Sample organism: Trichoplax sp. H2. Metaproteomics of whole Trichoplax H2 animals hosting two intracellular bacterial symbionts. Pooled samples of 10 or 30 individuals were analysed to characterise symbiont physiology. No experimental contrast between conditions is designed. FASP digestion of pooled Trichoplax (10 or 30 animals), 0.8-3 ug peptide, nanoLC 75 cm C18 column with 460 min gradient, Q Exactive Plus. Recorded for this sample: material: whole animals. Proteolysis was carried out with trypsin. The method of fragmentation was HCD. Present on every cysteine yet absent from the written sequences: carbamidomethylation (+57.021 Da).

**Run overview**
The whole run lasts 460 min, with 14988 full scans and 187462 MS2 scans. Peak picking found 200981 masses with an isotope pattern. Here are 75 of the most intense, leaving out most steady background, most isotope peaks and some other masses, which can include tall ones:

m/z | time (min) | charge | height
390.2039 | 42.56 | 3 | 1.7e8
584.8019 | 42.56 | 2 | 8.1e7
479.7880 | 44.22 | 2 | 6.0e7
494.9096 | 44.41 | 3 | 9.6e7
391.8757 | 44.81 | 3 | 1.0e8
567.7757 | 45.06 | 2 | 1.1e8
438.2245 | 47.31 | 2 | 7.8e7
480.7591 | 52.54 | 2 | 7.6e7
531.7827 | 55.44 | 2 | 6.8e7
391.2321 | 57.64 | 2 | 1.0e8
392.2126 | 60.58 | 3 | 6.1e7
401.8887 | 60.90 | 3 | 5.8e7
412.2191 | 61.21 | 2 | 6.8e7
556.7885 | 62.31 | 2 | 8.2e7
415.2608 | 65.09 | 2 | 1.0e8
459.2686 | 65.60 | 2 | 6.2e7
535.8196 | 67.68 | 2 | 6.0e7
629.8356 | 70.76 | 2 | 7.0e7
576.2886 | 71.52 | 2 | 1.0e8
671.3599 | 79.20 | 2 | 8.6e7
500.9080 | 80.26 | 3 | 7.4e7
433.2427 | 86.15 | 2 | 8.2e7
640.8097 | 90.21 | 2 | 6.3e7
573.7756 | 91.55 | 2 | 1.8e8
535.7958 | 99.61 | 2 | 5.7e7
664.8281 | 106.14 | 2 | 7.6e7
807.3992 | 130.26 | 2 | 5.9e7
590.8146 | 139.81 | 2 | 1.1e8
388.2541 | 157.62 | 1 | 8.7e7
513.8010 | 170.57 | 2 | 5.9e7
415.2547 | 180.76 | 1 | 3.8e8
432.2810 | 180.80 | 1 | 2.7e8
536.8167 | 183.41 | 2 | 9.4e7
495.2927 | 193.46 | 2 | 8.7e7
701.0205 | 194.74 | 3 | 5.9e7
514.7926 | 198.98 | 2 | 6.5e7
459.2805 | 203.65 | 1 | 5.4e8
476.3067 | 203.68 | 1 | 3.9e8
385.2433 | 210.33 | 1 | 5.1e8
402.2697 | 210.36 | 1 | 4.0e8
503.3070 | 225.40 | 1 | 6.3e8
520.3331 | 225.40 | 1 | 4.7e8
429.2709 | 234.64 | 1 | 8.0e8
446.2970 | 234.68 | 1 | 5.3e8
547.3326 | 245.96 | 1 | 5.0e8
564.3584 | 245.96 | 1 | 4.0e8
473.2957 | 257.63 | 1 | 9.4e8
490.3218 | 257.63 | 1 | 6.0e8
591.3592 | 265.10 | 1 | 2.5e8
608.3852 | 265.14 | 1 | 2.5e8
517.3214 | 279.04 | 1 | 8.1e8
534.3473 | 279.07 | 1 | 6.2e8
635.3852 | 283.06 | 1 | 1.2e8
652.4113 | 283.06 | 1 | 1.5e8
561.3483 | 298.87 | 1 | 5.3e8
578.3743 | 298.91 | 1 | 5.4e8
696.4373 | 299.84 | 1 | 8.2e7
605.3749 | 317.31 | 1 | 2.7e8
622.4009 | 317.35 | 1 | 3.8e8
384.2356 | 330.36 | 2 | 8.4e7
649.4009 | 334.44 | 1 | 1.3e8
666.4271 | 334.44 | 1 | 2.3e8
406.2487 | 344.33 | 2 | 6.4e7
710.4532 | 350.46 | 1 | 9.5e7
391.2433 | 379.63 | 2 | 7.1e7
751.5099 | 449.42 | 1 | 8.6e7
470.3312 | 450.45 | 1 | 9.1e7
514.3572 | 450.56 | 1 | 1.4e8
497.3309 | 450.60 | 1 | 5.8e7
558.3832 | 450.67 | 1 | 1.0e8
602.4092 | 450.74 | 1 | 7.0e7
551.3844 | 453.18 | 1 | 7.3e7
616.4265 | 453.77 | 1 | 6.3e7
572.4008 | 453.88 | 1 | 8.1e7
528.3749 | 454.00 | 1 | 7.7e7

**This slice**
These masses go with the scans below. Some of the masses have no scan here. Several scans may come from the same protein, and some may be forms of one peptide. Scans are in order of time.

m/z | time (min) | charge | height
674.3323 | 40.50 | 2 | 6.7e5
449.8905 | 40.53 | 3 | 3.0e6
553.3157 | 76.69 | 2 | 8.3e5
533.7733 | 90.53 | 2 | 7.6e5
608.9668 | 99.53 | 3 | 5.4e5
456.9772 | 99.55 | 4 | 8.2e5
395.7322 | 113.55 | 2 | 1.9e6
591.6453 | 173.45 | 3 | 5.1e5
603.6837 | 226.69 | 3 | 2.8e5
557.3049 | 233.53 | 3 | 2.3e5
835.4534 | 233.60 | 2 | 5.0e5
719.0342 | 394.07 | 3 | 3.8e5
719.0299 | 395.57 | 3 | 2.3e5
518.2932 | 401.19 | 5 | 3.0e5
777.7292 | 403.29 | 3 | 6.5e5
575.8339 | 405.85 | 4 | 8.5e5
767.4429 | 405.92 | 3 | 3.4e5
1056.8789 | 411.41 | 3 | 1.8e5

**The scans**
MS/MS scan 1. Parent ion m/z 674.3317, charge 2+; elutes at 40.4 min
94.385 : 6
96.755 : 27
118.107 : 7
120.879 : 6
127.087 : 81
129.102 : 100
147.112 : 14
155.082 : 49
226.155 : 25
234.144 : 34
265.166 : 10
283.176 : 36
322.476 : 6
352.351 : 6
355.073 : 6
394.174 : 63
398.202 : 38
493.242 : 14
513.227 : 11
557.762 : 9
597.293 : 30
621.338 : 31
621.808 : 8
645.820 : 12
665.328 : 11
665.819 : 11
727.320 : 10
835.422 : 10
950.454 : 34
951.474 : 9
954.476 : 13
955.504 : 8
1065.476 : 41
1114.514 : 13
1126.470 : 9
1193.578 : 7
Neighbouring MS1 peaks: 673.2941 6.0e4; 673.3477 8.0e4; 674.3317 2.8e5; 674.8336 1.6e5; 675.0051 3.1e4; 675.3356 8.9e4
Peaks accounted for: [(147.112, "y1"), (234.144, "y2"), (394.174, "y3"), (493.242, "y4"), (621.338, "y5"), (835.422, "y7"), (950.454, "y8"), (1065.476, "y9"), (1193.578, "y10"), (597.293, "y10++"), (645.820, "y11++"), (155.082, "b2"), (283.176, "b3"), (398.202, "b4"), (513.227, "b5"), (727.320, "b7"), (954.476, "b9"), (1114.514, "b10"), (557.762, "b10++"), (129.102, "y1-H2O"), (265.166, "b3-H2O"), (127.087, "a2"), (665.328, "prec-H2O++"), (665.819, "prec-NH3++"), (226.155, "internal PK")]
Candidate peptides:
1. GPKDDVDKVCSK	secure

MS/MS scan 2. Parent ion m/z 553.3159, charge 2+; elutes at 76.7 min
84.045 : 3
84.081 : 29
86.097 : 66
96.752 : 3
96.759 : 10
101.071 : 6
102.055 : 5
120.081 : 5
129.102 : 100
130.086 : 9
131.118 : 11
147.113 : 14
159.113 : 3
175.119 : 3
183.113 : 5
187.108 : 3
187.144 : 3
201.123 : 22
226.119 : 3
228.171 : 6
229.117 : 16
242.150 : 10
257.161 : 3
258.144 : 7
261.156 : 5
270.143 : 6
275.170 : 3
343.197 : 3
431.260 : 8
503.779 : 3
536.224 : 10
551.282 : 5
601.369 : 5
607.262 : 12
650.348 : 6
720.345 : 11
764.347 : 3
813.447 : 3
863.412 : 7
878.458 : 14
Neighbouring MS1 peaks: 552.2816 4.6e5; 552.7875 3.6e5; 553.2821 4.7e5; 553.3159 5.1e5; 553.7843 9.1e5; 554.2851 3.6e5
Peaks accounted for: [(147.113, "y1"), (275.170, "y2"), (551.282, "y4"), (650.348, "y5"), (878.458, "y7"), (503.779, "y8++"), (228.171, "b2"), (343.197, "b3"), (129.102, "y1-H2O"), (130.086, "y1-NH3"), (257.161, "y2-H2O"), (258.144, "y2-NH3"), (813.447, "b7-H2O"), (84.045, "immonium E-H2O"), (84.081, "immonium K-NH3"), (86.097, "immonium L/I"), (101.071, "immonium Q"), (102.055, "immonium E"), (120.081, "immonium F")]
Candidate peptides:
1. VKDLVFEQK	secure

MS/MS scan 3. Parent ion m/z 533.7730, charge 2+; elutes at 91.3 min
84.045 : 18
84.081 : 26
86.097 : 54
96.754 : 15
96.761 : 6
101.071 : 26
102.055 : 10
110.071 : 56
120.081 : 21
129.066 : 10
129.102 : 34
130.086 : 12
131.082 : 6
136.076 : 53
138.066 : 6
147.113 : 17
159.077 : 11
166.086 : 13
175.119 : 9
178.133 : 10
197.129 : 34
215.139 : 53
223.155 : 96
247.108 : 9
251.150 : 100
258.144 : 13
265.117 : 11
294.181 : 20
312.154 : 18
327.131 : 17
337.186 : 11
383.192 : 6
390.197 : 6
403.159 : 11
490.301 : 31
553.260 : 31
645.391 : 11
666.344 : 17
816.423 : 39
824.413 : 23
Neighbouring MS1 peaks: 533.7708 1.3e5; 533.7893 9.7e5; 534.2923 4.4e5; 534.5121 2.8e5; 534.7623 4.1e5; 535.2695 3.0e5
Peaks accounted for: [(147.113, "y1"), (390.197, "y3"), (553.260, "y4"), (666.344, "y5"), (824.413, "y7"), (129.102, "y1-H2O"), (130.086, "y1-NH3"), (258.144, "y2-H2O"), (312.154, "b3-H2O"), (383.192, "b4-H2O"), (102.055, "a1"), (215.139, "a2"), (84.045, "immonium E-H2O"), (84.081, "immonium K-NH3"), (86.097, "immonium L/I"), (136.076, "immonium Y")]
Candidate peptides:
1. EISAIYNEK	secure

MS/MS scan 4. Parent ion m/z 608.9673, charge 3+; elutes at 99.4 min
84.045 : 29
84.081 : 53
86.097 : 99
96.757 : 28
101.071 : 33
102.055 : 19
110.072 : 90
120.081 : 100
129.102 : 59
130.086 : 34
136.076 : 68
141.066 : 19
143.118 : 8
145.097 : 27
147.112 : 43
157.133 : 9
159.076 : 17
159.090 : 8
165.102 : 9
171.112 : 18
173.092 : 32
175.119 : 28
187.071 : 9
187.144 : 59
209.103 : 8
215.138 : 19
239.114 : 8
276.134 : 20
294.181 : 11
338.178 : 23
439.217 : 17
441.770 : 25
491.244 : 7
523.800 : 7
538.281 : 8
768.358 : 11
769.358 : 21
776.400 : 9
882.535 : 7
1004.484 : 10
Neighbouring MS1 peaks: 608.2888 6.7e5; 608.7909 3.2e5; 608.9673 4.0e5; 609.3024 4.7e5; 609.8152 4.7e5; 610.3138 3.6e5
Peaks accounted for: [(147.112, "y1"), (439.217, "y3"), (538.281, "y4"), (338.178, "y5++"), (776.400, "y6"), (187.071, "b2"), (129.102, "y1-H2O"), (130.086, "y1-NH3"), (159.076, "a2"), (84.045, "immonium E-H2O"), (84.081, "immonium K-NH3"), (86.097, "immonium L/I"), (101.071, "immonium Q"), (102.055, "immonium E"), (110.072, "immonium H"), (136.076, "immonium Y")]
Candidate peptides:
1. GEQEHLGNALTHVYEK	probable

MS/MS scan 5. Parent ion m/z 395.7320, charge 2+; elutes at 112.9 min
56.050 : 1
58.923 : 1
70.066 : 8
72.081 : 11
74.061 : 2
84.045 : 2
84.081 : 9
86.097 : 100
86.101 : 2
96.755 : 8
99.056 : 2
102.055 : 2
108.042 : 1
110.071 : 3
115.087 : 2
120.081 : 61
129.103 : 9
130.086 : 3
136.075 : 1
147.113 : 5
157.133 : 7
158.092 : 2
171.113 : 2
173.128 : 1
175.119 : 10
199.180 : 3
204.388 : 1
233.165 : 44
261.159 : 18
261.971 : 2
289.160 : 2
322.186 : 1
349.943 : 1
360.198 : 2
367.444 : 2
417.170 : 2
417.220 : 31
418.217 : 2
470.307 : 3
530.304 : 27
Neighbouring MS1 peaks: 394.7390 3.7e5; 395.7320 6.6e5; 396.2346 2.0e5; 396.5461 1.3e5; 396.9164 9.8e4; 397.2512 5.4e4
Peaks accounted for: [(175.119, "y1"), (289.160, "y3"), (360.198, "y4"), (417.220, "y5"), (530.304, "y6"), (261.159, "b2"), (158.092, "y1-NH3"), (233.165, "a2"), (171.113, "internal IG"), (86.097, "immonium L/I"), (120.081, "immonium F")]
Candidate peptides:
1. FLIGAGGR	favoured

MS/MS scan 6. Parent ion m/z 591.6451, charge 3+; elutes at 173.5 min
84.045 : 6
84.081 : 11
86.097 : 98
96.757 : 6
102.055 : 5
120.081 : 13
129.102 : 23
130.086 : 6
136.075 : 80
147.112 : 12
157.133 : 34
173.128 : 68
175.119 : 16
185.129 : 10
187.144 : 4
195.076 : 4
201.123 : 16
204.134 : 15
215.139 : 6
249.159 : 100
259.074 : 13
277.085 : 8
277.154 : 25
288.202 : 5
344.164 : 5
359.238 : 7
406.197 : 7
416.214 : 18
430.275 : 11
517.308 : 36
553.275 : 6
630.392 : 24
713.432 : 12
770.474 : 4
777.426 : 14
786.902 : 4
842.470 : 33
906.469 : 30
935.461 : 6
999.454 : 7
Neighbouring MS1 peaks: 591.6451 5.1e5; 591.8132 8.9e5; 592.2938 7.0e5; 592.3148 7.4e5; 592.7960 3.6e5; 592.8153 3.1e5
Peaks accounted for: [(147.112, "y1"), (204.134, "y2"), (416.214, "y4"), (770.474, "y7"), (786.902, "y15++"), (201.123, "b2"), (129.102, "y1-H2O"), (130.086, "y1-NH3"), (173.128, "a2"), (84.081, "immonium K-NH3"), (86.097, "immonium L/I")]
Candidate peptides:
1. SISNDCGGVIIKIPDGK	probable
Further peaks fit a co-eluting peptide: YIEM(ox)ISAAIR/2 at m/z 591.81, with y1 175.119, b2 277.154, y2 288.202, y3 359.238, b3 406.197, y4 430.275, y5 517.308, y6 630.392, y7 777.426, y8 906.469

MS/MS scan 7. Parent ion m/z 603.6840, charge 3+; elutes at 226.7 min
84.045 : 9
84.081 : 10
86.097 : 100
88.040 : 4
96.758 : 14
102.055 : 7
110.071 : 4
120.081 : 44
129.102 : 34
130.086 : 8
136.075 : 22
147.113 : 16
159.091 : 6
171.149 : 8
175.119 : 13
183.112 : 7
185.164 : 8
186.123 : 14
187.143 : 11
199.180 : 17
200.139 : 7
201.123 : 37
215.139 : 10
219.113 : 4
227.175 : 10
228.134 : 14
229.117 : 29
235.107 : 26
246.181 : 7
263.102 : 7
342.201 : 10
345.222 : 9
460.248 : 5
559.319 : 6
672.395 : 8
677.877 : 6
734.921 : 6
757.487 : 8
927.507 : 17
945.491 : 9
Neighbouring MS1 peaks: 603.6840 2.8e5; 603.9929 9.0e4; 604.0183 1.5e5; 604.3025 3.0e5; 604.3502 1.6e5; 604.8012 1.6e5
Peaks accounted for: [(147.113, "y1"), (246.181, "y2"), (927.507, "y8"), (677.877, "y12++"), (229.117, "b2"), (342.201, "b3"), (129.102, "y1-H2O"), (130.086, "y1-NH3"), (88.040, "a1"), (201.123, "a2"), (84.045, "immonium E-H2O"), (84.081, "immonium K-NH3"), (86.097, "immonium L/I"), (102.055, "immonium E")]
Candidate peptides:
1. DLIILEGKPEEVQVVK	probable

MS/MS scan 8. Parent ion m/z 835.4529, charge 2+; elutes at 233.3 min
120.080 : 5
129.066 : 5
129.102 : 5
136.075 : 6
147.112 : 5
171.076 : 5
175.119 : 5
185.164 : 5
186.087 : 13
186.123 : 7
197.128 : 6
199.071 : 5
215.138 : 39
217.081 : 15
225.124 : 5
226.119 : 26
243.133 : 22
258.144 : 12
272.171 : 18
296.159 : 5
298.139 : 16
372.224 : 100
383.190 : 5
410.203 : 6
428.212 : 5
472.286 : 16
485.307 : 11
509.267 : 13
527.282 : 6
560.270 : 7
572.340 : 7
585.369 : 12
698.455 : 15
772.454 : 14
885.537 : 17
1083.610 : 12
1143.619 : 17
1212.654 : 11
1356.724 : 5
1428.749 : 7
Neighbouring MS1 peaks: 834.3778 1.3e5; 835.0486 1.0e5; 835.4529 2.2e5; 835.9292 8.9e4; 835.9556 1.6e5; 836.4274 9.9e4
Peaks accounted for: [(147.112, "y1"), (372.224, "y3"), (485.307, "y4"), (572.340, "y5"), (772.454, "y7"), (885.537, "y8"), (1143.619, "y10"), (1356.724, "y12"), (243.133, "b2"), (428.212, "b4"), (527.282, "b5"), (129.102, "y1-H2O"), (258.144, "y2-NH3"), (225.124, "b2-H2O"), (296.159, "b3-H2O"), (410.203, "b4-H2O"), (509.267, "b5-H2O"), (215.138, "a2"), (186.087, "internal AN"), (226.119, "internal PQ")]
Candidate peptides:
1. ELANVEEITVSIPQK	secure

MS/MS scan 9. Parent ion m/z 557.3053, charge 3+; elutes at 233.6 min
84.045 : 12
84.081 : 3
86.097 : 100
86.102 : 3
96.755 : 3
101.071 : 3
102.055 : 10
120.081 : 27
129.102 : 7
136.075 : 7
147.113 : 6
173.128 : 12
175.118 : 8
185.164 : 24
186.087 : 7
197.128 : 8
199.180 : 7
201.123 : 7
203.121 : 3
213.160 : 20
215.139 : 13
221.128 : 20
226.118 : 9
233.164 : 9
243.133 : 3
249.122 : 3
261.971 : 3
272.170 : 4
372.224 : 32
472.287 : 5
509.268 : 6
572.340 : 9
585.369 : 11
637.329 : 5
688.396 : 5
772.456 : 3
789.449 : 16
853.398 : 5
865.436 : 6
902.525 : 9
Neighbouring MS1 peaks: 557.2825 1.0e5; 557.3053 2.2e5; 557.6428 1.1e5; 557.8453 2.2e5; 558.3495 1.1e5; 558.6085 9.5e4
The same neutral mass as scan 8, at another charge and at about the same time. The peaks in common include scan 8's b2, y1, y3, y5 and y7.
Peaks accounted for: [(147.113, "y1"), (372.224, "y3"), (572.340, "y5"), (772.456, "y7"), (243.133, "b2"), (129.102, "y1-H2O"), (509.268, "b5-H2O"), (102.055, "a1"), (215.139, "a2"), (173.128, "internal TV-CO"), (186.087, "internal AN"), (201.123, "internal TV"), (226.118, "internal PQ"), (84.045, "immonium E-H2O"), (84.081, "immonium K-NH3"), (86.097, "immonium L/I"), (101.071, "immonium Q")]
Candidate peptides:
1. ELANVEEITVSIPQK	probable

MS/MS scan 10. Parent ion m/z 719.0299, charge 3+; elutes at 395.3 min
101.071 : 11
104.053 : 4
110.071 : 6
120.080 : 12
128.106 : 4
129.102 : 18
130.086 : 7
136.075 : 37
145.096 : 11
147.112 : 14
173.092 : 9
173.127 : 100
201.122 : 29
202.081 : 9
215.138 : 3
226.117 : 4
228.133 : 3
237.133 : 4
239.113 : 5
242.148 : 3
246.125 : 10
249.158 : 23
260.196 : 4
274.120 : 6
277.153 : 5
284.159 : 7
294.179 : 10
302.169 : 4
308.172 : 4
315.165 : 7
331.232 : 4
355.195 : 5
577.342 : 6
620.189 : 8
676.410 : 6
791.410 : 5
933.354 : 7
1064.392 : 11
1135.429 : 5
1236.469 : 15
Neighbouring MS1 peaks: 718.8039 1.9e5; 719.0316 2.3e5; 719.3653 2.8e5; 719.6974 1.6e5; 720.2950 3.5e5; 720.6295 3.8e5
Peaks accounted for: [(147.112, "y1"), (294.179, "y2"), (277.153, "b2"), (129.102, "y1-H2O"), (130.086, "y1-NH3"), (249.158, "a2"), (315.165, "internal SNL"), (110.071, "immonium H"), (120.080, "immonium F"), (136.075, "immonium Y")]
Candidate peptides:
1. IYSNLIESNHVEEFSVFK	uncertain

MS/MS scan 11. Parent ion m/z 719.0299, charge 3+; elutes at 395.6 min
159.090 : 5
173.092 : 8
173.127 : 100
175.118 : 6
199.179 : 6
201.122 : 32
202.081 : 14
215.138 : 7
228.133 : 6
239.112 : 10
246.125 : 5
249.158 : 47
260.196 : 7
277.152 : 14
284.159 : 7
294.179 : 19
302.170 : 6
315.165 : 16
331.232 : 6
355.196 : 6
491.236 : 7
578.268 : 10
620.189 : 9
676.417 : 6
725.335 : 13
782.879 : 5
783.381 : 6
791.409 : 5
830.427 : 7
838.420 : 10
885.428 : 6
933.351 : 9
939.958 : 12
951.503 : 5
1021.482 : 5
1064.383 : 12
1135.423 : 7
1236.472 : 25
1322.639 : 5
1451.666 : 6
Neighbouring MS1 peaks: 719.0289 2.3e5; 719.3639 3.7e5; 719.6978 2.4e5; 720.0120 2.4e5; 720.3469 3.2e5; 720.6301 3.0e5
Peaks accounted for: [(294.179, "y2"), (885.428, "y7"), (1451.666, "y12"), (782.879, "y13++"), (939.958, "y16++"), (1021.482, "y17++"), (277.152, "b2"), (249.158, "a2"), (315.165, "internal SNL"), (783.381, "y13++ iso1")]
Candidate peptides:
1. IYSNLIESNHVEEFSVFK	probable
Further peaks fit a co-eluting peptide: IAWATSDSDPYIIFSGGMAR/3 at m/z 720.01, with y1 175.118, y5 491.236, y6 578.268, y7 725.335, y8 838.420, y9 951.503

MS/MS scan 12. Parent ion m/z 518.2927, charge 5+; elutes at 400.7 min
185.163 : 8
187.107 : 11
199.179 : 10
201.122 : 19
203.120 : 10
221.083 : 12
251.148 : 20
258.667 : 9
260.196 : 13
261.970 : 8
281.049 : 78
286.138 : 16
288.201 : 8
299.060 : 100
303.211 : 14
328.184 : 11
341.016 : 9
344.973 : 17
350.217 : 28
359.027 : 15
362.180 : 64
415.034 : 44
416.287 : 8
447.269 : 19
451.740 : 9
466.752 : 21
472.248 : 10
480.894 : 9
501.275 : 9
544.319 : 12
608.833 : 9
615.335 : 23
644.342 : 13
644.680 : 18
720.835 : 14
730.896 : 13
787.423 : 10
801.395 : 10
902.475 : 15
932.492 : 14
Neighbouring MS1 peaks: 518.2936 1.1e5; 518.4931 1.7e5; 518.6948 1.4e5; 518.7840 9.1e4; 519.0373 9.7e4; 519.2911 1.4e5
Peaks accounted for: [(260.196, "y2"), (416.287, "y4"), (932.492, "y9"), (466.752, "y9++"), (615.335, "y17+++"), (644.342, "y18+++"), (251.148, "b2"), (350.217, "b3"), (447.269, "b4"), (544.319, "b5"), (644.680, "y18+++ iso1")]
Candidate peptides:
1. IHVPPISVEKDEIVVSGEKDGVLK	probable

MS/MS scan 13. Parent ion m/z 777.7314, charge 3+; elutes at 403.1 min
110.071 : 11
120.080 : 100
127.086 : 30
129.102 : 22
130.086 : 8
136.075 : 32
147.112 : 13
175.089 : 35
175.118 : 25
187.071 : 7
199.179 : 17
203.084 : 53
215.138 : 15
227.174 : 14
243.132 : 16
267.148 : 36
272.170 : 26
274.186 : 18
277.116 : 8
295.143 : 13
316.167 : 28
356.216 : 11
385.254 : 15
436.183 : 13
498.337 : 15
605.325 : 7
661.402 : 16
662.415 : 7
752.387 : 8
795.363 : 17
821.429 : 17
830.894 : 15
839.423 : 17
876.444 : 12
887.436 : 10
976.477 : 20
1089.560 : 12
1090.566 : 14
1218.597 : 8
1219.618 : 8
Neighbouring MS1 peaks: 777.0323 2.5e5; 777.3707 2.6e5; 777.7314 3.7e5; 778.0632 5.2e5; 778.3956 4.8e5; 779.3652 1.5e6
Peaks accounted for: [(175.118, "y1"), (274.186, "y2"), (605.325, "y5"), (752.387, "y6"), (839.423, "y7"), (976.477, "y8"), (1089.560, "y9"), (1218.597, "y10"), (830.894, "y14++"), (887.436, "y15++"), (203.084, "b2"), (316.167, "b3"), (175.089, "a2"), (199.179, "internal LL-CO"), (215.138, "internal LE-CO"), (227.174, "internal LL"), (243.132, "internal LE"), (356.216, "internal LLE"), (110.071, "immonium H"), (120.080, "immonium F"), (1090.566, "y9 iso1")]
Candidate peptides:
1. AMLLEIANEQELHSFTTEVR	probable

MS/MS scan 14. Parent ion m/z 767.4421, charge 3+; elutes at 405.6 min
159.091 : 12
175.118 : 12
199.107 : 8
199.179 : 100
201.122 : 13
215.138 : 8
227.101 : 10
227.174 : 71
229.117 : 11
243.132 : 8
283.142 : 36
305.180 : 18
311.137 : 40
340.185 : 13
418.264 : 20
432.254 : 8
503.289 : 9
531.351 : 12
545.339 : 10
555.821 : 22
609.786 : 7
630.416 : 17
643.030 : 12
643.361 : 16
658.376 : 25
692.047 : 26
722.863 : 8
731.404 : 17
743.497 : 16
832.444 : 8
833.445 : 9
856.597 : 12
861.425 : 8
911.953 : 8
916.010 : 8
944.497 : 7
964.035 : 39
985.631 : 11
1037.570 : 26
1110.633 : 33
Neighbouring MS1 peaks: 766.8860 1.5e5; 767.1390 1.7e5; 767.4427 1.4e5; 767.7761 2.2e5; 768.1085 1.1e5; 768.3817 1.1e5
Peaks accounted for: [(305.180, "y3"), (418.264, "y4"), (531.351, "y5"), (630.416, "y6"), (743.497, "y7"), (985.631, "y9"), (964.035, "y17++"), (643.030, "y17+++"), (1037.570, "y18++"), (692.047, "y18+++"), (227.174, "b2"), (722.863, "b12++"), (201.122, "y4-NH3++"), (199.179, "a2"), (199.107, "internal PT"), (215.138, "internal EL-CO"), (243.132, "internal EL"), (643.361, "y17+++ iso1")]
Candidate peptides:
1. IIFPTQKDEDKELIVIIGTK	probable

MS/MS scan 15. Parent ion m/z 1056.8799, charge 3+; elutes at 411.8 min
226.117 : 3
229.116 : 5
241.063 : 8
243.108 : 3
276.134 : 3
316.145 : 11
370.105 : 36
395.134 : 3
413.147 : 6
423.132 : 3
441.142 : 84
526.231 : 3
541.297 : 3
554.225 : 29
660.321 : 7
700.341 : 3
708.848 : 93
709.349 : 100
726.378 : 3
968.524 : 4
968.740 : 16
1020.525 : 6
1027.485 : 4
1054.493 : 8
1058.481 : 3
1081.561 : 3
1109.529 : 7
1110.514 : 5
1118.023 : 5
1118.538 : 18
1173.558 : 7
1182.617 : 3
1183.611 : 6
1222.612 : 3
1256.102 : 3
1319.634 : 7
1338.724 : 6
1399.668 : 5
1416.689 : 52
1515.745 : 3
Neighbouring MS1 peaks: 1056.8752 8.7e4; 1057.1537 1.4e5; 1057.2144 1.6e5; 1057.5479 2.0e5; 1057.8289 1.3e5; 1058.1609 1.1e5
Peaks accounted for: [(1020.525, "y9"), (1319.634, "y12"), (660.321, "y12++"), (1416.689, "y13"), (708.848, "y13++"), (1515.745, "y14"), (243.108, "b3"), (726.378, "b7"), (1182.617, "b11"), (1338.724, "b13"), (1118.538, "y10-NH3"), (1399.668, "y13-NH3"), (700.341, "y13-NH3++"), (709.349, "b7-NH3"), (1222.612, "b12-NH3"), (229.116, "internal VE")]
Candidate peptides:
1. GQGLQEILELTGVSVEVPPSDSNSETITLR	probable

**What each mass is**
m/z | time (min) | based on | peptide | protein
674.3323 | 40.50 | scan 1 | GPKDDVDKVCSK | K Homology domain-containing protein (B3S083)
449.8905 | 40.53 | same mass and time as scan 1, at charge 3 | GPKDDVDKVCSK | K Homology domain-containing protein (B3S083)
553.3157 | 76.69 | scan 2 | VKDLVFEQK | K Homology domain-containing protein (B3S083)
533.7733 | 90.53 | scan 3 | EISAIYNEK | K Homology domain-containing protein (B3S083)
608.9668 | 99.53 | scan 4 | GEQEHLGNALTHVYEK | K Homology domain-containing protein (B3S083)
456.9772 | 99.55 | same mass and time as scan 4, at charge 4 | GEQEHLGNALTHVYEK | K Homology domain-containing protein (B3S083)
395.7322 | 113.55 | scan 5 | FLIGAGGR (uncertain) | K Homology domain-containing protein (B3S083), if the peptide is right
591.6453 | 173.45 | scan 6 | SISNDCGGVIIKIPDGK | K Homology domain-containing protein (B3S083)
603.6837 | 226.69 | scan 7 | DLIILEGKPEEVQVVK | K Homology domain-containing protein (B3S083)
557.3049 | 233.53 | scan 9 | ELANVEEITVSIPQK | K Homology domain-containing protein (B3S083)
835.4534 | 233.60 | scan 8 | ELANVEEITVSIPQK | K Homology domain-containing protein (B3S083)
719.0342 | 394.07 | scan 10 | IYSNLIESNHVEEFSVFK (uncertain) | K Homology domain-containing protein (B3S083), if the peptide is right
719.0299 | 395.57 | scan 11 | IYSNLIESNHVEEFSVFK | K Homology domain-containing protein (B3S083)
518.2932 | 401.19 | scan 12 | IHVPPISVEKDEIVVSGEKDGVLK | K Homology domain-containing protein (B3S083)
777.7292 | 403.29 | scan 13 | AMLLEIANEQELHSFTTEVR | K Homology domain-containing protein (B3S083)
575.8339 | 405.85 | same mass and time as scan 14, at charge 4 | IIFPTQKDEDKELIVIIGTK | K Homology domain-containing protein (B3S083)
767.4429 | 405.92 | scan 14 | IIFPTQKDEDKELIVIIGTK | K Homology domain-containing protein (B3S083)
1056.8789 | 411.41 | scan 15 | GQGLQEILELTGVSVEVPPSDSNSETITLR | K Homology domain-containing protein (B3S083)

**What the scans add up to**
- Scans 1, 2, 3, 4, 6, 7, 8, 9, 11, 12, 13, 14 and 15: 12 peptides of K Homology domain-containing protein (TRIADDRAFT_26766, B3S083, Trichoplax adhaerens). These scans cover residues 232-255, 259-267, 291-336, 382-397, 484-492, 533-544, 548-565, 624-638, 653-669, 689-708 and 736-755 of its 1244 residues. Scans 5 and 10 may belong here too.